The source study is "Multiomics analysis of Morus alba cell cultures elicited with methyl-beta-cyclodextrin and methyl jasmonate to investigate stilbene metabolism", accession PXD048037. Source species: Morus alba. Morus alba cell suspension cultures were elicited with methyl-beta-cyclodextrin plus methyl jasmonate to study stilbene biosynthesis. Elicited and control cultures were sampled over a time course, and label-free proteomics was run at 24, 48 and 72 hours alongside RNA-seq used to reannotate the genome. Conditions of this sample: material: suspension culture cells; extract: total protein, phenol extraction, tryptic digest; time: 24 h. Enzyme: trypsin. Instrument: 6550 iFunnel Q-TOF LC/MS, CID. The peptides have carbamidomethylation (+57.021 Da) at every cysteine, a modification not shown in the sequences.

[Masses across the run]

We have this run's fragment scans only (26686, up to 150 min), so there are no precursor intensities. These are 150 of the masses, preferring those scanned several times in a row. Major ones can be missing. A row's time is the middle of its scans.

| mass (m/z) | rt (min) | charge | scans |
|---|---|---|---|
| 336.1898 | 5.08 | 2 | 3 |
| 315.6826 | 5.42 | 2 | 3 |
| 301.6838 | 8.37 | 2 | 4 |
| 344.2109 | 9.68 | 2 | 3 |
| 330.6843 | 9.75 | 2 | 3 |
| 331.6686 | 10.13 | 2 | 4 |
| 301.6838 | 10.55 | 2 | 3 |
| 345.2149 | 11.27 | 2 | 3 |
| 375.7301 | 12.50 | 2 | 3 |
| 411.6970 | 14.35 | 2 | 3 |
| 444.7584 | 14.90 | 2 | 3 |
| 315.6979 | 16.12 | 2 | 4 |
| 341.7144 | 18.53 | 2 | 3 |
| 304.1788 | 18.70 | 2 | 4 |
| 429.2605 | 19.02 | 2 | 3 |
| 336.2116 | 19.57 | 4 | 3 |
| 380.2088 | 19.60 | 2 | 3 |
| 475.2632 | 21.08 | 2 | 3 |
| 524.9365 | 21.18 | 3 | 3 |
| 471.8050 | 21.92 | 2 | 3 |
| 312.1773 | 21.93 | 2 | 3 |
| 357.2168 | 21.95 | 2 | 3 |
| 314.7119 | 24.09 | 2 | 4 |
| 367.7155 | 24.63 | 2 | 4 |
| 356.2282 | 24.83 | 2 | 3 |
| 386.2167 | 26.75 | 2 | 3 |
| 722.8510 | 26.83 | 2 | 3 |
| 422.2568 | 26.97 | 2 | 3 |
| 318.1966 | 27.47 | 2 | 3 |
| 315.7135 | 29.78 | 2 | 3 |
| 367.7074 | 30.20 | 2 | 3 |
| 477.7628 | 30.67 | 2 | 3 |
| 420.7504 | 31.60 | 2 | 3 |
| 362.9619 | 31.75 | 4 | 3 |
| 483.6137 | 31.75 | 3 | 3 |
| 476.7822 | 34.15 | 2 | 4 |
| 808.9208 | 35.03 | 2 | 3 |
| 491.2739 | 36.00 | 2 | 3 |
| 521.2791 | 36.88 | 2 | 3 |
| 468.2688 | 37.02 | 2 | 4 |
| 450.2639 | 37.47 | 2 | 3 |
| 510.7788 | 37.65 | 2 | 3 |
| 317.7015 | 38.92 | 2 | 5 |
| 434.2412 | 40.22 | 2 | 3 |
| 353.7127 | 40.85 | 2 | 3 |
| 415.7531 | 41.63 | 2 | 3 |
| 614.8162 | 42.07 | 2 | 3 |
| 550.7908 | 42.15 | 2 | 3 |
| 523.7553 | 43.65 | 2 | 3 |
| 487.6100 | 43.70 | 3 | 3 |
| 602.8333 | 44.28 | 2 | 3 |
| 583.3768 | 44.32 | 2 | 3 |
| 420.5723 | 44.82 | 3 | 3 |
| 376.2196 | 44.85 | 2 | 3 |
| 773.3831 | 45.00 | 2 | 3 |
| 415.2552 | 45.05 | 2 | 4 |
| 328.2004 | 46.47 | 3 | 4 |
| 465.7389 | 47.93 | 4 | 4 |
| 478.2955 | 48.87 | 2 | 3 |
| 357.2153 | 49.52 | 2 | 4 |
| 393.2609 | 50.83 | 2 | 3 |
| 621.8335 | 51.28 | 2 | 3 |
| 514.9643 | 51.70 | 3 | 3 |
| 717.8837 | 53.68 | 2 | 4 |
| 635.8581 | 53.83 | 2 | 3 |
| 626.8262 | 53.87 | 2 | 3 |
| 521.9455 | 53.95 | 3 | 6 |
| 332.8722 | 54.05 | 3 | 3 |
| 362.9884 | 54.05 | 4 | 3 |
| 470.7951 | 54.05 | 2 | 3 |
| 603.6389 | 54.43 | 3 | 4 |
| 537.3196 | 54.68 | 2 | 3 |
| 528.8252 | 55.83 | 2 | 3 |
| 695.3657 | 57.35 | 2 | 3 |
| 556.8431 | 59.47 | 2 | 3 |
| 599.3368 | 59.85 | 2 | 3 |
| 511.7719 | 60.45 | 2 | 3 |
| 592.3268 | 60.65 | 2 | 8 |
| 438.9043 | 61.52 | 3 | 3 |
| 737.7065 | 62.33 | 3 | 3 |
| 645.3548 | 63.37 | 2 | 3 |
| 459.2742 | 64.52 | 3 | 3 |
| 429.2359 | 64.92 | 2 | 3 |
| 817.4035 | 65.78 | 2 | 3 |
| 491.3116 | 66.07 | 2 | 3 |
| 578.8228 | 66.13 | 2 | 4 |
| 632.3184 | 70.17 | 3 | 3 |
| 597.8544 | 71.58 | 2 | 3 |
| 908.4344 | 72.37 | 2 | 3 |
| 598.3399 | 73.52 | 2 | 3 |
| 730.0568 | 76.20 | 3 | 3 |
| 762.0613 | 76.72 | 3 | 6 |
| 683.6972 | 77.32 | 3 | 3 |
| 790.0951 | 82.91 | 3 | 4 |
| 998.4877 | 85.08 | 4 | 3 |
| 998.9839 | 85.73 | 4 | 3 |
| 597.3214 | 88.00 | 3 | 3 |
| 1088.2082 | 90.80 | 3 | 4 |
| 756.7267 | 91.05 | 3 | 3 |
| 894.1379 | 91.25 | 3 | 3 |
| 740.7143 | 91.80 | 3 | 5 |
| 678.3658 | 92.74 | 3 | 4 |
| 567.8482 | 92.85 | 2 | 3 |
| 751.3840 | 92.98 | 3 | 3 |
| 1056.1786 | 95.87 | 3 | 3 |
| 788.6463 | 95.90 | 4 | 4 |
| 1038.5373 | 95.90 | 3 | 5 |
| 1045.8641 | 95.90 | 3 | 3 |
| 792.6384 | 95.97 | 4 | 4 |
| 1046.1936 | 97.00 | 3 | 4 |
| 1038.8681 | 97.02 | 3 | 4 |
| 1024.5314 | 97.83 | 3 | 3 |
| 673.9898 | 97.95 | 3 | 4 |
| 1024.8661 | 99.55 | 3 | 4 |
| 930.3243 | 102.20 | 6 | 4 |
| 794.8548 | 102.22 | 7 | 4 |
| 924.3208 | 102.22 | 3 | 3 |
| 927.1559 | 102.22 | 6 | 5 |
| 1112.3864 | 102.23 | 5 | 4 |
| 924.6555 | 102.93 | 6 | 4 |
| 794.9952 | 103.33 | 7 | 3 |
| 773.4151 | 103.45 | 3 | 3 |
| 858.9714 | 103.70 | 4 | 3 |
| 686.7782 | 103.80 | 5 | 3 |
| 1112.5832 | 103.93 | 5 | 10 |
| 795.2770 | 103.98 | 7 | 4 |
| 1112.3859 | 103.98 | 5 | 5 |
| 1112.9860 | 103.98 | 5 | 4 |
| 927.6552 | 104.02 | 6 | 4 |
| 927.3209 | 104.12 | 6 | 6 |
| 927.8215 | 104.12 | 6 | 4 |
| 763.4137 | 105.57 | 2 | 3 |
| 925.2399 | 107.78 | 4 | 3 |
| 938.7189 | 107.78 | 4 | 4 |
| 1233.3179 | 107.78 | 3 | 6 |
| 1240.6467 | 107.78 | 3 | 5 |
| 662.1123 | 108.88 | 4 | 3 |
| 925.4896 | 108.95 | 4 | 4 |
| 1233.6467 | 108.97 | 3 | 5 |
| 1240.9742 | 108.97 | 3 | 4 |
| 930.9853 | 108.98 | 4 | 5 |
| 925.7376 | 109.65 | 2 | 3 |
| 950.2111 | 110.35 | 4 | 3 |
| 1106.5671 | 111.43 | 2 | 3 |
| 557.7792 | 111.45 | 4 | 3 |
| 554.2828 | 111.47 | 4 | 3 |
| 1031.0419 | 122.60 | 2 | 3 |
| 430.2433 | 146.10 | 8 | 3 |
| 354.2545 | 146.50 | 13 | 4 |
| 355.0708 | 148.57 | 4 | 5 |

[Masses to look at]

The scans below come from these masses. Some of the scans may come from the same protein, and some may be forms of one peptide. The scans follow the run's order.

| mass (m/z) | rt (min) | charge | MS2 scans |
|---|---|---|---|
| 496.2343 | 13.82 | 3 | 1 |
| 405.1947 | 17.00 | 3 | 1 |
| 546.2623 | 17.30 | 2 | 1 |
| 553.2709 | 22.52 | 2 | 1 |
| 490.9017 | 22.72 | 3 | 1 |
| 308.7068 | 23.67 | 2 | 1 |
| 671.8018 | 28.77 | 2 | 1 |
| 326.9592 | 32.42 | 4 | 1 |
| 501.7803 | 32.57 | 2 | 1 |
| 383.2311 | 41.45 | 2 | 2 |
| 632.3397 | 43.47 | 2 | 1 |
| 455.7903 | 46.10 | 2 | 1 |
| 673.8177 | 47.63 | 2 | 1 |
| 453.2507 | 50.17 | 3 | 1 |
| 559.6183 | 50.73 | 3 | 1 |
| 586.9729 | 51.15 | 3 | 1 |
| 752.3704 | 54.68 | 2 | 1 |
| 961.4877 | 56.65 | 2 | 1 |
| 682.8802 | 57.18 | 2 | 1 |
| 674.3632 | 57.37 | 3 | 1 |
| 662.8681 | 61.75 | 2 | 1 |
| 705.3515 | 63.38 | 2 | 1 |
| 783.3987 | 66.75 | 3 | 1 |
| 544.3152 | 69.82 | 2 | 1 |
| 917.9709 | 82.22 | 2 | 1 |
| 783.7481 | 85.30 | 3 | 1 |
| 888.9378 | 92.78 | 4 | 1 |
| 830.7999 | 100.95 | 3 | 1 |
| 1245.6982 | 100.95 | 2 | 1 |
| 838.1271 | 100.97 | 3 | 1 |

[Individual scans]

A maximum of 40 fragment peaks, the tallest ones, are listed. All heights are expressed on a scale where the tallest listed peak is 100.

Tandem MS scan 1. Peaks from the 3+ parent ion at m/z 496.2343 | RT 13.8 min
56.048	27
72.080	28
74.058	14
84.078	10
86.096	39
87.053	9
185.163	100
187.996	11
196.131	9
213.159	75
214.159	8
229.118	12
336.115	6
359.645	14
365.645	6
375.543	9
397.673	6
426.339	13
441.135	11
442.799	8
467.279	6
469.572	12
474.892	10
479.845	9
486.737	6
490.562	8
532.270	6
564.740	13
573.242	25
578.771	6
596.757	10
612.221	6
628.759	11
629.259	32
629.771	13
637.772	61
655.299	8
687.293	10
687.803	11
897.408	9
Assignment: LVETM[+15.9949]SNDDYRK
How sure: highly likely
What each peak is: {"a2": 185.163, "b2": 213.159, "y10^2": 637.772, "imm. L/I": 86.096, "y10-17^2": 629.259, "imm. V": 72.080, "y9^2": 573.242, "y9-17^2": 564.740, "int VE": 229.118, "y10-18^2": 628.759, "y11^2": 687.293, "y7": 897.408, "parent-17^3": 490.562, "y11-64^2": 655.299}

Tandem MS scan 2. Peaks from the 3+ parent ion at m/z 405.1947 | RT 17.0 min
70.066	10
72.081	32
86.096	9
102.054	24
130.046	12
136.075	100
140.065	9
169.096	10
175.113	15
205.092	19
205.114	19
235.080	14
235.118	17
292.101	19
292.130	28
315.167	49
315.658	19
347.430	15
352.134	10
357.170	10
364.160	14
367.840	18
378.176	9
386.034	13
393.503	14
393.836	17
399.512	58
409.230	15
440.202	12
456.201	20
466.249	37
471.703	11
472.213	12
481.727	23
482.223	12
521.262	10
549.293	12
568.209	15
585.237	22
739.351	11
Assignment: NHGFEYGPHR
How sure: highly likely
What each peak is: {"imm. Y": 136.075, "parent-17^3": 399.512, "y5^2": 315.167, "y4": 466.249, "imm. E": 102.054, "y8^2": 481.727, "b5": 585.237, "b4": 456.201, "b3-17": 292.101, "int PH": 235.118, "b5-17": 568.209, "y3": 409.230, "b2-17": 235.080, "imm. P": 70.066}

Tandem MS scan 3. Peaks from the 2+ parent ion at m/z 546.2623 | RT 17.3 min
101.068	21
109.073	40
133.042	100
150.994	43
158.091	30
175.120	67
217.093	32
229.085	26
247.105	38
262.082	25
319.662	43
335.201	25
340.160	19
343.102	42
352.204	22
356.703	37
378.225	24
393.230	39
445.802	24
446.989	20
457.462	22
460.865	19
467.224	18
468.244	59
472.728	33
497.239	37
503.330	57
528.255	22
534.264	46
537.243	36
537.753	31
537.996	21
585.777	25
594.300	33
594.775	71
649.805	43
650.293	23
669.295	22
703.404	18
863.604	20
Assignment: [+27.9949]-EACEASLKR
How sure: more likely than not
What each peak is: {"imm. C(cam)": 133.042, "y1": 175.120, "y4": 503.330, "parent-17^2": 537.753, "y1-17": 158.091, "b2": 229.085, "y6^2": 352.204, "y6": 703.404}

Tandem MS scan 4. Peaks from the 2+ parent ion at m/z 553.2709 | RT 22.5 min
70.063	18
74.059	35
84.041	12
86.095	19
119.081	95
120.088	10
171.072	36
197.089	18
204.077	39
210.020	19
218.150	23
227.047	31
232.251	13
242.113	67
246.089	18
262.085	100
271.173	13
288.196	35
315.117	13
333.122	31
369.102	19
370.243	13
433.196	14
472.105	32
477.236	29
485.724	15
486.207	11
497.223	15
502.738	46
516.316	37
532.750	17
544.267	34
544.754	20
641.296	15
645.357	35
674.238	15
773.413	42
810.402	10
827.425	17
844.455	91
Assignment: TCAQEEVLR
How sure: almost certain
What each peak is: {"b2": 262.085, "y7": 844.455, "y8^2": 502.738, "y6": 773.413, "y4": 516.316, "y5": 645.357, "a1": 74.059, "parent-18^2": 544.267, "b3": 333.122, "parent-17^2": 544.754, "imm. L/I": 86.095, "y7-17": 827.425, "y2-17": 271.173, "y3-17": 370.243}

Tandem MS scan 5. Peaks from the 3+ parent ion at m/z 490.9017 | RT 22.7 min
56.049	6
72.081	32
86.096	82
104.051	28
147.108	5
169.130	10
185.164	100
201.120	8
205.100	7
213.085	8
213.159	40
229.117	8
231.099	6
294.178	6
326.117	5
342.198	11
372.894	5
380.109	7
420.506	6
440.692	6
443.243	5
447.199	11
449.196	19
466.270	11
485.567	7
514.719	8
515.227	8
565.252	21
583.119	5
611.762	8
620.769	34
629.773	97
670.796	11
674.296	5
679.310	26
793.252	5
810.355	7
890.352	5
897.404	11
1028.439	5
Relative to scan 1, this peptide measures about 16.00 Da lighter. Recurring here: scan 1's b2 and y7. Moved by the same mass, divided by the ion's charge: that scan's y9^2 to 565.252, y10^2 to 629.773, y11^2 to 679.310.
Assignment: LVETMSNDDYRK
How sure: almost certain
What each peak is: {"a2": 185.164, "y10^2": 629.773, "imm. L/I": 86.096, "b2": 213.159, "y10-18^2": 620.769, "imm. V": 72.081, "imm. M": 104.051, "y11^2": 679.310, "y9^2": 565.252, "y11-17^2": 670.796, "b3": 342.198, "y3": 466.270, "y7": 897.404, "int ET-18": 213.085, "y8^2": 514.719, "int VE": 229.117, "int ET": 231.099, "y7-17^2": 440.692, "y8": 1028.439, "b4": 443.243}

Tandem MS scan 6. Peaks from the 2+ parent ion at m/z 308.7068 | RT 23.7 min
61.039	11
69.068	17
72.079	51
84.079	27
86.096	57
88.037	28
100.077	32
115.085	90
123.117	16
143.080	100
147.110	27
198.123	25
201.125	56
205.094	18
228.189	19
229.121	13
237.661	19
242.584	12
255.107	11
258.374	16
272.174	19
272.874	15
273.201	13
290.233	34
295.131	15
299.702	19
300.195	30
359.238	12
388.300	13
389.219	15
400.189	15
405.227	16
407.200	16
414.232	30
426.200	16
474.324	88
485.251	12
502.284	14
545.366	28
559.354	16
Assignment: no confident match

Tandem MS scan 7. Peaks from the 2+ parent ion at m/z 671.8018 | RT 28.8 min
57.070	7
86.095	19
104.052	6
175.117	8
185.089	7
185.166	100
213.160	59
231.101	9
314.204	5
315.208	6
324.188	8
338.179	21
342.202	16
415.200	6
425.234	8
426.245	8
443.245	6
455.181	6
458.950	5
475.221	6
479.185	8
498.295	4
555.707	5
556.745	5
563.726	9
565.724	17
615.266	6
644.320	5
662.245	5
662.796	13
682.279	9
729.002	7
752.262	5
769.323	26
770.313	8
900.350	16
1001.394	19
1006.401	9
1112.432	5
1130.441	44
Against scan 5, this peptide measures about 128.09 Da lighter. Shared peaks include that scan's b2, b3 and b4. Shifted by that mass, divided by the ion's charge: that scan's y3 to 338.179 (y2 here), y8 to 900.350 (y7 here), y10^2 to 565.724 (y9^2 here), y11^2 to 615.266 (y10^2 here).
Assignment: LVETMSNDDYR
How sure: almost certain
What each peak is: {"a2": 185.166, "b2": 213.160, "y9": 1130.441, "y2": 338.179, "imm. L/I": 86.095, "y8": 1001.394, "y9^2": 565.724, "y7": 900.350, "b3": 342.202, "parent-18^2": 662.796, "y5": 682.279, "b3-18": 324.188, "b4-18": 425.234, "y1": 175.117, "b4": 443.245, "imm. M": 104.052, "y10^2": 615.266, "y9-18": 1112.432, "a3": 314.204}

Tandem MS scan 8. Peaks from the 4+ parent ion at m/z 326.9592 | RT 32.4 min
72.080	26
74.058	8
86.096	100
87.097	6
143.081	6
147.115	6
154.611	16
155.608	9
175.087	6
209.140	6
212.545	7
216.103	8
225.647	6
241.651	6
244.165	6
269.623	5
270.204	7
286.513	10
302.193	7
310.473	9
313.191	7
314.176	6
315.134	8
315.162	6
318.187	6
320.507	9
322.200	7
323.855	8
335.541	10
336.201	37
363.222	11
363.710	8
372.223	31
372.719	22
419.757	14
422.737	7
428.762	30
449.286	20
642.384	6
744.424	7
Assignment: HVVLITNVKPGK
How sure: almost certain
What each peak is: {"imm. L/I": 86.096, "b3": 336.201, "y7^2": 372.223, "y8^2": 428.762, "imm. V": 72.080, "b4": 449.286, "y8-18^2": 419.757, "y7-18^2": 363.222, "b9^3": 335.541, "y7-17^2": 363.710, "y1^2": 74.058, "y6-17^2": 313.191, "a2": 209.140, "y1": 147.115, "imm. L/I+i": 87.097, "int TNV": 315.162, "b3-18": 318.187, "y6": 642.384}

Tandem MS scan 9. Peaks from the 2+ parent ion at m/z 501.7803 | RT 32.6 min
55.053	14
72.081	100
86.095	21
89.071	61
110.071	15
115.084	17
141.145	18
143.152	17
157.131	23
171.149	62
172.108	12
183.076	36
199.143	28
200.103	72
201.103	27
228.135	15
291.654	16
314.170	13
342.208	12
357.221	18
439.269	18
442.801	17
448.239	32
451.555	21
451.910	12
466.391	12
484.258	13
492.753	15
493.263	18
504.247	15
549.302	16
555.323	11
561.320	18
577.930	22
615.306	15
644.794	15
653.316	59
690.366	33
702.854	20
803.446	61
Assignment: AQLEIVDSK
How sure: almost certain
What each peak is: {"imm. V": 72.081, "b2": 200.103, "y7": 803.446, "b2-17": 183.076, "y6": 690.366, "y4": 448.239, "imm. L/I": 86.095, "y5": 561.320, "parent-17^2": 493.263, "a2": 172.108}

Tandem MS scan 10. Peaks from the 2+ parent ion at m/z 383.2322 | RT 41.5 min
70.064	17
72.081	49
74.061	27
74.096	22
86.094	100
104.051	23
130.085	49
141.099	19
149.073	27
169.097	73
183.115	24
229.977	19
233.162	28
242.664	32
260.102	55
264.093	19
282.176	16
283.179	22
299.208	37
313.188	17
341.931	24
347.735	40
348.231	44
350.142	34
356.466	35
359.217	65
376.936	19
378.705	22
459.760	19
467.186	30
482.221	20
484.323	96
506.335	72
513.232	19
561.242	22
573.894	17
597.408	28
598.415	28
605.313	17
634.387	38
Assignment: not identified

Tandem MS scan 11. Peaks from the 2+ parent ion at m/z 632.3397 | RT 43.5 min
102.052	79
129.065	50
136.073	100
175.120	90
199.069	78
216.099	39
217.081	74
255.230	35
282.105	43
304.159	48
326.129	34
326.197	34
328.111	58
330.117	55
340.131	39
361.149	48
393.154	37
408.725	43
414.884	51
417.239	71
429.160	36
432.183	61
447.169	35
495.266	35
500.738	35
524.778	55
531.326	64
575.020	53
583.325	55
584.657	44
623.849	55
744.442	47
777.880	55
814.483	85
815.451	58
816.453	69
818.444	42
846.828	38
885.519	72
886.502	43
Assignment: AGSYAANVIIQ[+0.9840]R
How sure: highly likely
Competing matches: AGSYAAN[+0.9840]VIIQR (less likely)
The doubt is over which residue is modified.
What each peak is (top candidate): {"imm. Y": 136.073, "y1": 175.120, "y7": 814.483, "y8": 885.519, "y3": 417.239, "b5-18": 432.183, "b2": 129.065, "y2": 304.159, "b4-18": 361.149, "b3": 216.099}

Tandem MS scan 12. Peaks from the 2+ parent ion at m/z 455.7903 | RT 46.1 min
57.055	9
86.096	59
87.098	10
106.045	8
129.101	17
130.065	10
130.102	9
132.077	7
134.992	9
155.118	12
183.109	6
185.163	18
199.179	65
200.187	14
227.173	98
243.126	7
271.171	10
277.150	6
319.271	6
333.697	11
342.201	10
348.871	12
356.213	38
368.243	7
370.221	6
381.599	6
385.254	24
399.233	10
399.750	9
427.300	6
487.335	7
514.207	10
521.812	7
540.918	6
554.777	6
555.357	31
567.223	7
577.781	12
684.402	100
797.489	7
Assignment: IIEVAPIR
How sure: about even
What each peak is: {"y6": 684.402, "b2": 227.173, "a2": 199.179, "imm. L/I": 86.096, "b3": 356.213, "y5": 555.357, "y3": 385.254, "y6-18^2": 333.697, "int IEV": 342.201, "y2-17": 271.171, "imm. L/I+i": 87.098, "y7": 797.489}

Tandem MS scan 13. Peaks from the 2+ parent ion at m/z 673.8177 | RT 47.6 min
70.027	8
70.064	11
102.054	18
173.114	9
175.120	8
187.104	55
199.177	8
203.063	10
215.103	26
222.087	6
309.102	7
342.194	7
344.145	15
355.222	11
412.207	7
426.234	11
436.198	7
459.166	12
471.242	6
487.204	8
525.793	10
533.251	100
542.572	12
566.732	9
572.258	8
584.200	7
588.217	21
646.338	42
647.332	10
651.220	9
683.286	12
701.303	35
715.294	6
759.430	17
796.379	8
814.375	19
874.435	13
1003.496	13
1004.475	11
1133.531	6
Assignment: unknown

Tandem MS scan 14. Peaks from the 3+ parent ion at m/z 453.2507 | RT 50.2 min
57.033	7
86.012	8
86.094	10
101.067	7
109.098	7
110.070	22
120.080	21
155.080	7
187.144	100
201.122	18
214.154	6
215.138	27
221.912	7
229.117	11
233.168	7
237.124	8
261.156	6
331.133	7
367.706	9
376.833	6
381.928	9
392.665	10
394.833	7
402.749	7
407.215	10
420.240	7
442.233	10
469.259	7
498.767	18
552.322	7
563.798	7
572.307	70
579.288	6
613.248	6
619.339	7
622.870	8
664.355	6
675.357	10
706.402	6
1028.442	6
Assignment: TIFIAHGPQFAR
How sure: highly likely
What each peak is: {"a2": 187.144, "y10^2": 572.307, "b2": 215.138, "imm. H": 110.070, "imm. F": 120.080, "y9^2": 498.767, "y6": 675.357, "imm. L/I": 86.094, "y8^2": 442.233, "int FIAH": 469.259, "y10-17^2": 563.798, "int GP": 155.080}

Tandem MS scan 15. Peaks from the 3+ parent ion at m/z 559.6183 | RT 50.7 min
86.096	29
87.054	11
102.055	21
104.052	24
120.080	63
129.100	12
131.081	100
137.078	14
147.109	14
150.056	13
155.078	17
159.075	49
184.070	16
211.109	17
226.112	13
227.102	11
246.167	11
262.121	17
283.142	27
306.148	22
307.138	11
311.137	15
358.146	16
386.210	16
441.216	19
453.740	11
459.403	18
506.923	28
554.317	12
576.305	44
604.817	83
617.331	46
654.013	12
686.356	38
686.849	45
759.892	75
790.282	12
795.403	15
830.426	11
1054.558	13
Assignment: SAFYGPPKPDPEMIK
How sure: almost certain
What each peak is: {"a2": 131.081, "y11^2": 604.817, "y13^2": 759.892, "imm. F": 120.080, "b2": 159.075, "y5": 617.331, "y10^2": 576.305, "y12^2": 686.356, "imm. L/I": 86.096, "y13^3": 506.923, "int FY-28": 283.142, "imm. M": 104.052, "b3": 306.148, "imm. E": 102.055, "int FY": 311.137, "y14^2": 795.403, "y9": 1054.558, "y1-18": 129.100, "int PE": 227.102, "b8-18": 830.426}

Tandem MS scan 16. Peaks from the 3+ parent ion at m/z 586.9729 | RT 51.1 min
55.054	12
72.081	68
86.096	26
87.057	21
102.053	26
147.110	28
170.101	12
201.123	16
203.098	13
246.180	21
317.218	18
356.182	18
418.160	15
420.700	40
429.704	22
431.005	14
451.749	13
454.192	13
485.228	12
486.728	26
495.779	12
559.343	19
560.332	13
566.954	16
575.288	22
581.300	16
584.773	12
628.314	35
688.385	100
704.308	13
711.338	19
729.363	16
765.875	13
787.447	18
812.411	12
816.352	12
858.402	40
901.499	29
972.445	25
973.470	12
Assignment: VRGWETENVEEIAVK
How sure: almost certain
What each peak is: {"y6": 688.385, "imm. V": 72.081, "b7-18^2": 420.700, "b7": 858.402, "b5": 628.314, "y8": 901.499, "y1": 147.110, "imm. L/I": 86.096, "imm. E": 102.053, "b8^2": 486.728, "b8": 972.445, "b7^2": 429.704, "y2": 246.180, "y5": 559.343, "y3": 317.218, "b6-18^2": 356.182, "y7": 787.447, "b6": 729.363, "parent-17^3": 581.300}

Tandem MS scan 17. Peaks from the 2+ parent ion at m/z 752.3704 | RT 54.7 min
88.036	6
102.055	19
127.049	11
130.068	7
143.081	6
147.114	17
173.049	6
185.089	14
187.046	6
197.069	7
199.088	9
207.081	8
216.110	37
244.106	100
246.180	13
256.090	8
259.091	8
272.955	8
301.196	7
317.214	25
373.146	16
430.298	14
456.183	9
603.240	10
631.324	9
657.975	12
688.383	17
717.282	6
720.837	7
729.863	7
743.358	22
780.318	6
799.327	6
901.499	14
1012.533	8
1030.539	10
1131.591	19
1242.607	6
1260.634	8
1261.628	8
Relative to scan 16, this peptide measures about 255.17 Da lighter. The peaks in common include that scan's y1, y2, y3, y6 and y8. Shifted by that mass: scan 16's b5 to 373.146 (b3 here), b7 to 603.240 (b5 here), b8 to 717.282 (b6 here).
Assignment: GWETENVEEIAVK
How sure: almost certain
What each peak is: {"b2": 244.106, "a2": 216.110, "y3": 317.214, "parent-18^2": 743.358, "y10": 1131.591, "imm. E": 102.055, "y1": 147.114, "y6": 688.383, "b3": 373.146, "y4": 430.298, "y8": 901.499, "y2": 246.180, "y9": 1030.539, "b5": 603.240, "b4-18": 456.183, "int EE": 259.091, "y11+i": 1261.628, "y11": 1260.634, "y9-18": 1012.533, "b6": 717.282, "y11-18": 1242.607, "b7-17": 799.327}

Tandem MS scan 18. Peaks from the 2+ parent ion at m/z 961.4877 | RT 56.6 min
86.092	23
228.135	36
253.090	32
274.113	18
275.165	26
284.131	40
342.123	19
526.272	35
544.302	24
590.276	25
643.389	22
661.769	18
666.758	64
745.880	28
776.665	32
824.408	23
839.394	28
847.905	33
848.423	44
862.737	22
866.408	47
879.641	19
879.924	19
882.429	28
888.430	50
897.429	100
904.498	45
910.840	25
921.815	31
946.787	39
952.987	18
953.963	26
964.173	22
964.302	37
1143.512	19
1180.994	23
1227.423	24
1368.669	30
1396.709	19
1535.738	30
Assignment: NLPWFRPENLEHNQK
How sure: highly likely
What each peak is: {"b14^2": 888.430, "b2": 228.135, "y4": 526.272, "y7": 882.429, "y13-17^2": 839.394, "b13^2": 824.408, "b14-17^2": 879.924, "b11": 1396.709, "parent-17^2": 952.987}

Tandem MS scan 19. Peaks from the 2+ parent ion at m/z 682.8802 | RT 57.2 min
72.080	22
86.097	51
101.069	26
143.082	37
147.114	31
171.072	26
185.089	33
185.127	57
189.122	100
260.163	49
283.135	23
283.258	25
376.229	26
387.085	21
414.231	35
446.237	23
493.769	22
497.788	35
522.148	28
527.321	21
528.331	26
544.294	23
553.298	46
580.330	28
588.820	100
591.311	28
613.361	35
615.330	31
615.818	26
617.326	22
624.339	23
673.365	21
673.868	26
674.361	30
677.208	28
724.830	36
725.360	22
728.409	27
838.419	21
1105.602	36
Assignment: LATQILEHAQAAV
How sure: almost certain
What each peak is: {"b11^2": 588.820, "y2": 189.122, "b2": 185.127, "imm. L/I": 86.097, "y3": 260.163, "b10^2": 553.298, "int AA": 143.082, "b10": 1105.602, "b4": 414.231, "b12-18^2": 615.330, "parent-17^2": 674.361, "imm. Q": 101.069, "b12-17^2": 615.818, "parent-18^2": 673.868, "b12^2": 624.339, "b10-18^2": 544.294, "imm. V": 72.080, "y7": 725.360, "y12-18^2": 617.326, "b5": 527.321}

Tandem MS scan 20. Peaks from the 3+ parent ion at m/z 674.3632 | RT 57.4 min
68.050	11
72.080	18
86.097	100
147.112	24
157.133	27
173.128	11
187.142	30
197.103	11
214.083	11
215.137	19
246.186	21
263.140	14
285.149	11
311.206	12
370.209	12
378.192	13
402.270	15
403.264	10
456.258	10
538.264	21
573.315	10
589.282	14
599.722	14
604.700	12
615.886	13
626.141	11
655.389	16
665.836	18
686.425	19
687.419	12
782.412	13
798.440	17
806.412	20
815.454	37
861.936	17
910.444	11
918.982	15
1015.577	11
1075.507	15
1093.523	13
Assignment: AINAAHVEAESIENGIGVVK
How sure: almost certain
What each peak is: {"imm. L/I": 86.097, "y8": 815.454, "a2": 157.133, "y1": 147.112, "b11-18^2": 538.264, "y2": 246.186, "b8": 806.412, "y7": 686.425, "imm. V": 72.080, "y8-17": 798.440, "y4": 402.270, "b11-18": 1075.507, "y18^2": 918.982, "b11": 1093.523, "y15-17^2": 782.412, "b4": 370.209, "y10": 1015.577, "y3^2": 173.128, "y9-17^2": 456.258}

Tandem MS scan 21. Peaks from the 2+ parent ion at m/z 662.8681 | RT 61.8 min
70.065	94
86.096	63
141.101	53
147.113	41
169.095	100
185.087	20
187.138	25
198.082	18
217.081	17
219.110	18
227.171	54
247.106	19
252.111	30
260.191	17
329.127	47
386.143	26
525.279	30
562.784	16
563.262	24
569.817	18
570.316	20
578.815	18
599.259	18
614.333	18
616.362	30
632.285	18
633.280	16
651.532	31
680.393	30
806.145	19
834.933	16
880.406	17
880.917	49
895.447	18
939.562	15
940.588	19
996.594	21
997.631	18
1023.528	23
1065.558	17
Assignment: PACGPLIDAVAIK
How sure: almost certain
What each peak is: {"b2": 169.095, "imm. P": 70.065, "imm. L/I": 86.096, "a2": 141.101, "b3": 329.127, "y1": 147.113, "y6": 616.362, "b4": 386.143, "y10": 996.594, "y11-17^2": 570.316, "y12^2": 614.333, "b9": 895.447, "y11-18^2": 569.817, "y11^2": 578.815, "y2": 260.191, "b11": 1065.558, "y9": 939.562}

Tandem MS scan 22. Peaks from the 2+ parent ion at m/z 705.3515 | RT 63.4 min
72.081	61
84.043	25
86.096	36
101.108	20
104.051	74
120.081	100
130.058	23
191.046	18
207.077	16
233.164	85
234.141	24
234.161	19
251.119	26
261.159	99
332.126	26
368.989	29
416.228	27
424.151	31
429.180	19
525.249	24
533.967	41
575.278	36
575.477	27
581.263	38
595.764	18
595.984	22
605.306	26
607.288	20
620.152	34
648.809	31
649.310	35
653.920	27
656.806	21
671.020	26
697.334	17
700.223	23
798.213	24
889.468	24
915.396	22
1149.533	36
Assignment: LFMENGIEELSK
How sure: highly likely
What each peak is: {"imm. F": 120.081, "b2": 261.159, "a2": 233.164, "imm. M": 104.051, "y10^2": 575.278, "imm. L/I": 86.096, "y10": 1149.533, "y11^2+i": 649.310, "y11^2": 648.809, "y5": 605.306, "imm. E-18": 84.043, "y2": 234.141, "y8": 889.468, "imm. K": 101.108}

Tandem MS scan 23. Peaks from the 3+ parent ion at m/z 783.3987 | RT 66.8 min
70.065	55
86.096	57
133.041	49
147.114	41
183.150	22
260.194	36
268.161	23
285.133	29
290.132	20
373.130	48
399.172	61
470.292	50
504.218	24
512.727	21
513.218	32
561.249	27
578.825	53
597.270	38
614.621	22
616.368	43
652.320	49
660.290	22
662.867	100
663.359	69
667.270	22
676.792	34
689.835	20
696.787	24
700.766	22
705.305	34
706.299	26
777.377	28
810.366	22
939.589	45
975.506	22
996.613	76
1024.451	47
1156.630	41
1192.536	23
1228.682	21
Relative to scan 21, this peptide measures about 1023.45 Da heavier. The peaks in common include scan 21's y1, y2, y6, y10 and y11^2. Shifted by that mass: scan 21's b2 to 1192.536 (b11 here).
Assignment: FHNPGVQEDPACGPLIDAVAIK
How sure: almost certain
What each peak is: {"y13^2": 662.867, "y10": 996.613, "b3": 399.172, "imm. L/I": 86.096, "imm. P": 70.065, "y11^2": 578.825, "y9^2": 470.292, "b6": 652.320, "b9": 1024.451, "y9": 939.589, "y6": 616.368, "y11": 1156.630, "y1": 147.114, "y2": 260.194, "b13^2": 705.305, "b12^2": 676.792, "b2": 285.133, "parent-18^3": 777.377, "b10^2": 561.249, "b13-17^2": 696.787, "b9-17^2": 504.218, "b11": 1192.536, "b15^2": 810.366, "y19^2": 975.506, "b9^2": 512.727}

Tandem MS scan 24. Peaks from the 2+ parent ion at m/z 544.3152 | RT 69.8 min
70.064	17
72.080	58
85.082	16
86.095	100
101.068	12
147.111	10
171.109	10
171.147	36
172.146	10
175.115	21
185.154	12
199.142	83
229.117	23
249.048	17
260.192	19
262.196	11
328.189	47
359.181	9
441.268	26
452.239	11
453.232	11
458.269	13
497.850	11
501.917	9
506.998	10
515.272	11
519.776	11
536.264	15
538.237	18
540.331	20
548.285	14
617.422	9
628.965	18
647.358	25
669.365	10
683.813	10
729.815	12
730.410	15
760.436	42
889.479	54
Assignment: VVEIVEMLR
How sure: almost certain
What each peak is: {"imm. L/I": 86.095, "b2": 199.142, "imm. V": 72.080, "y7": 889.479, "b3": 328.189, "y6": 760.436, "a2": 171.147, "b4": 441.268, "y5": 647.358, "int VE": 229.117, "b5": 540.331, "y4": 548.285}

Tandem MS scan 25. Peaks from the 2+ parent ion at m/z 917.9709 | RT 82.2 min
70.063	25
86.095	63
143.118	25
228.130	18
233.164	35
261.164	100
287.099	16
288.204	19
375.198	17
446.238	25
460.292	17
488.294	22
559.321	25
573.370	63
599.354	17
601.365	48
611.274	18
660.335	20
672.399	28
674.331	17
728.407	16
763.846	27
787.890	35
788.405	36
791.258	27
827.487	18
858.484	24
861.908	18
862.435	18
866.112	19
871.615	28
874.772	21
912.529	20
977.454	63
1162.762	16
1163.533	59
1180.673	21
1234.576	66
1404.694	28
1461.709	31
Assignment: LFIGGIAWDTTEENLR
How sure: almost certain
What each peak is: {"b2": 261.164, "y10": 1234.576, "y8": 977.454, "imm. L/I": 86.095, "y9": 1163.533, "b6": 601.365, "y14^2": 787.890, "a2": 233.164, "y13": 1461.709, "b7": 672.399, "y12": 1404.694, "b8": 858.484, "b5": 488.294, "y5": 660.335, "y2": 288.204, "y7": 862.435, "a5": 460.292, "y11^2": 674.331}

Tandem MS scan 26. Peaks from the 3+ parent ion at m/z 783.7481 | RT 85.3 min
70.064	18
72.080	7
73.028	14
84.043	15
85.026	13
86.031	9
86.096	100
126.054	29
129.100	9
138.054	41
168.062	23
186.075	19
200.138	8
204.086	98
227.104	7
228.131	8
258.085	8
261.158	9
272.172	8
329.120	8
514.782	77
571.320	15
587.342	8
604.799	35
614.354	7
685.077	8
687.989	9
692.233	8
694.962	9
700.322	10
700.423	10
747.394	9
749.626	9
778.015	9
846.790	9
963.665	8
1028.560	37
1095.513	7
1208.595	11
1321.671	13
Assignment: ELLVHECDVLIPCALGGVLNK
How sure: highly likely
What each peak is: {"imm. L/I": 86.096, "y10^2": 514.782, "y10": 1028.560, "b10^2": 604.799, "imm. P": 70.064, "imm. E-18": 84.043, "y11^2": 571.320, "b11": 1321.671, "b10": 1208.595, "y7": 700.423, "y2": 261.158, "y1-18": 129.100, "y6": 587.342, "imm. V": 72.080, "b9": 1095.513}

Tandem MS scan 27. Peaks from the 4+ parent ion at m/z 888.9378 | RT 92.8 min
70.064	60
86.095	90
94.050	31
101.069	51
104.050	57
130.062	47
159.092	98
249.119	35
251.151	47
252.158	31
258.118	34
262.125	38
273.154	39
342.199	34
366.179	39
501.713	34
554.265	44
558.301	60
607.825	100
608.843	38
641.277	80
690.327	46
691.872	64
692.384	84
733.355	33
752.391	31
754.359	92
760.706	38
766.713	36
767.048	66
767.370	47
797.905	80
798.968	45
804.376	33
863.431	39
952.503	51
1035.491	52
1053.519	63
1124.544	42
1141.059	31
Assignment: IHDLIGIHTDVPAPDMGTNAQTMAWILDEYSK
How sure: highly likely
What each peak is: {"b11^2": 607.825, "imm. W": 159.092, "y6": 754.359, "imm. L/I": 86.095, "y5": 641.277, "b15^2": 797.905, "b22^3+i": 767.048, "b13^2": 691.872, "y8": 1053.519, "imm. P": 70.064, "b10^2": 558.301, "imm. M": 104.050, "imm. Q": 101.069, "b2": 251.151, "y9-17^2": 554.265, "y9": 1124.544, "b3": 366.179, "b16^2": 863.431, "b22^3": 766.713, "int DLI": 342.199, "b22-17^2": 1141.059}

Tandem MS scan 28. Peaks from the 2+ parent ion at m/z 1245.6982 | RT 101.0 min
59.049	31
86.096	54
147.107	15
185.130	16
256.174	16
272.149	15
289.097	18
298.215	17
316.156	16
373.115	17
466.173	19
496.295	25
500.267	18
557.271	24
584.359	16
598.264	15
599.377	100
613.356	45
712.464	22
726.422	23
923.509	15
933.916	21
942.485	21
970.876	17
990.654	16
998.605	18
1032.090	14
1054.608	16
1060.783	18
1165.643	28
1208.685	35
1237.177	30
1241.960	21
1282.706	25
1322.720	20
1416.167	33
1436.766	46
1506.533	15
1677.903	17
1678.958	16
Assignment: IIAISDISGAINNPNGIDIPELLK
How sure: highly likely
What each peak is: {"y5": 599.377, "imm. L/I": 86.096, "y13": 1436.766, "b6": 613.356, "y11": 1208.685, "parent-17^2": 1237.177, "b13": 1282.706, "y6": 712.464, "y12": 1322.720, "b3": 298.215, "y16": 1677.903, "b11": 1054.608, "int IA": 185.130, "b10-18": 923.509}

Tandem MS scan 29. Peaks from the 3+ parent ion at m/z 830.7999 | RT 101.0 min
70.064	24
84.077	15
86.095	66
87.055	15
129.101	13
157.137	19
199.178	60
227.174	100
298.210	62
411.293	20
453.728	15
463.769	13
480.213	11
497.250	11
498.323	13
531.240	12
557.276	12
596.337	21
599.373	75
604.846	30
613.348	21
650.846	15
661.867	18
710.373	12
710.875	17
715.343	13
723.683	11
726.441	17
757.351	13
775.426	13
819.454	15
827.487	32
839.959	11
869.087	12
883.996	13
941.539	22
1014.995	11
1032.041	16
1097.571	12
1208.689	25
Same neutral mass as scan 28, in a different charge state and at about the same time. Recurring here: that scan's b3, b6, y5 and y11.
Assignment: IIAISDISGAINNPNGIDIPELLK
How sure: highly likely
What each peak is: {"b2": 227.174, "y5": 599.373, "imm. L/I": 86.095, "b3": 298.210, "a2": 199.178, "y7": 827.487, "y11^2": 604.846, "y11": 1208.689, "imm. P": 70.064, "b10": 941.539, "b6": 613.348, "y11-17^2": 596.337, "b4": 411.293, "y12^2": 661.867, "b7": 726.441, "y13-17^2+i": 710.875, "y20-17^2": 1032.041, "imm. N": 87.055, "y1-18": 129.101, "y14^2": 775.426, "b5": 498.323, "y13-17^2": 710.373}

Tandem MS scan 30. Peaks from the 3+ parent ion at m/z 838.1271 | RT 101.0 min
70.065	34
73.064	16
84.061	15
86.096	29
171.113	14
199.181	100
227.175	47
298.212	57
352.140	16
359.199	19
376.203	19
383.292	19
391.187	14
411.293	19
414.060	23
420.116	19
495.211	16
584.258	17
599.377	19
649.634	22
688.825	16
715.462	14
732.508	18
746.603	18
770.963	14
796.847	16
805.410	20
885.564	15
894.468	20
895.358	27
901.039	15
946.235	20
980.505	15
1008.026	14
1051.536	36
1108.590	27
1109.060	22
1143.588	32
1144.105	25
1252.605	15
Assignment: IIAISDISGAINNPNGIDIPELLK with a sodium ion in place of a proton (+21.982 Da); the site is not settled
How sure: about even
What each peak is: {"a2": 199.181, "b3": 298.212, "b2": 227.175, "y20^2": 1051.536, "imm. P": 70.065, "y22^2": 1143.588, "imm. L/I": 86.096, "b4": 411.293, "y5": 599.377, "int GI": 171.113, "y19^2": 1008.026}

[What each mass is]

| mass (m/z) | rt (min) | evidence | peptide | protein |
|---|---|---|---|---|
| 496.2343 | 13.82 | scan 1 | LVETM[+15.9949]SNDDYRK | NADP-dependent oxidoreductase domain-containing protein (W9QJ44) |
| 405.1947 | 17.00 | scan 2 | NHGFEYGPHR | DUF642 domain-containing protein (W9RT32) |
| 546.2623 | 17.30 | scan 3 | [+27.9949]-EACEASLKR (uncertain) | NADP-dependent oxidoreductase domain-containing protein (W9QJ44), if the peptide is right |
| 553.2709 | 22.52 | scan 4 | TCAQEEVLR | DUF642 domain-containing protein (W9RT32) |
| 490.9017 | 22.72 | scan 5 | LVETMSNDDYRK | NADP-dependent oxidoreductase domain-containing protein (W9QJ44) |
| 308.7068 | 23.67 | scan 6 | unlabelled | - |
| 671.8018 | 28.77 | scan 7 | LVETMSNDDYR | NADP-dependent oxidoreductase domain-containing protein (W9QJ44) |
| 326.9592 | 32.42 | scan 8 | HVVLITNVKPGK | Putative methionine--tRNA ligase (W9RLU8) |
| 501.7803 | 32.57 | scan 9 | AQLEIVDSK | Apoptotic chromatin condensation inducer in the nucleus (W9RB93) |
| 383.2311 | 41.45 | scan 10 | unlabelled | - |
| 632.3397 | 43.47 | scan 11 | AGSYAANVIIQ[+0.9840]R (site uncertain) | Adenosine kinase (W9SI26) |
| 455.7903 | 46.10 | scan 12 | IIEVAPIR (only a guess) | NADH dehydrogenase [ubiquinone] flavoprotein 2 (W9R3Y3), if the peptide is right |
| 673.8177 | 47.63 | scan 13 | unlabelled | - |
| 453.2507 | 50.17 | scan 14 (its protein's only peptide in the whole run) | TIFIAHGPQFAR | Ectonucleotide pyrophosphatase/phosphodiesterase family member 3 (W9QS48) (rests on one peptide) |
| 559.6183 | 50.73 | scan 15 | SAFYGPPKPDPEMIK | NADP-dependent oxidoreductase domain-containing protein (W9QJ44) |
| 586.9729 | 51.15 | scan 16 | VRGWETENVEEIAVK | Adenosine kinase (W9SI26) |
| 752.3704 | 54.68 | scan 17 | GWETENVEEIAVK | Adenosine kinase (W9SI26) |
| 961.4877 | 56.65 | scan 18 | NLPWFRPENLEHNQK | NADP-dependent oxidoreductase domain-containing protein (W9QJ44) |
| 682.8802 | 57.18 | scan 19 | LATQILEHAQAAV | Eukaryotic translation initiation factor 3 subunit E (W9R6I1) |
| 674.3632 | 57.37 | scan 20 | AINAAHVEAESIENGIGVVK | PFK |
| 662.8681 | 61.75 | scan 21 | PACGPLIDAVAIK | DUF642 domain-containing protein (W9RT32) |
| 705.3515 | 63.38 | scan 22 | LFMENGIEELSK | Ferredoxin--nitrite reductase, chloroplastic (S5FS06) |
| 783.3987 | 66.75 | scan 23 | FHNPGVQEDPACGPLIDAVAIK | DUF642 domain-containing protein (W9RT32) |
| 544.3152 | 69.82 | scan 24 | VVEIVEMLR | NADH dehydrogenase [ubiquinone] flavoprotein 2 (W9R3Y3) |
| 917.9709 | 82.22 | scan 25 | LFIGGIAWDTTEENLR | DAZ-associated protein 1 (W9QSX8) |
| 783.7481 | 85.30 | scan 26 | ELLVHECDVLIPCALGGVLNK | Glutamate dehydrogenase (W9S9M7) |
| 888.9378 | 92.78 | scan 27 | IHDLIGIHTDVPAPDMGTNAQTMAWILDEYSK | Glutamate dehydrogenase (W9S9M7) |
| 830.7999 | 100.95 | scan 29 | IIAISDISGAINNPNGIDIPELLK | Glutamate dehydrogenase (W9S9M7) |
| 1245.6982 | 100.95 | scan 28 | IIAISDISGAINNPNGIDIPELLK | Glutamate dehydrogenase (W9S9M7) |
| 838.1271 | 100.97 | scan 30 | IIAISDISGAINNPNGIDIPELLK and a sodium ion in place of a proton (+21.982 Da), position not fixed by the fragments (only a guess) | Glutamate dehydrogenase (W9S9M7), if the peptide is right |

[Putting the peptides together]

- Scans 1, 5, 7, 15 and 18: 4 peptides of NADP-dependent oxidoreductase domain-containing protein (L484_022319, W9QJ44, Morus notabilis). These scans cover residues 30-44 and 223-249 of its 344 residues. Scan 3 may belong here too.
- Scans 2, 4, 21 and 23: 4 peptides of DUF642 domain-containing protein (L484_003208, W9RT32, Morus notabilis). These scans cover residues 124-132, 171-192 and 207-216 of its 376 residues.
- Scans 11, 16 and 17: 3 peptides of Adenosine kinase (L484_013051, W9SI26, Morus notabilis). These scans cover residues 229-243 and 318-329 of its 341 residues.
- Scans 26, 27, 28 and 29: 3 peptides of Glutamate dehydrogenase (L484_017087, W9S9M7, Morus notabilis). These scans cover residues 128-159, 232-255 and 276-296 of its 411 residues. Scan 30 may belong here too.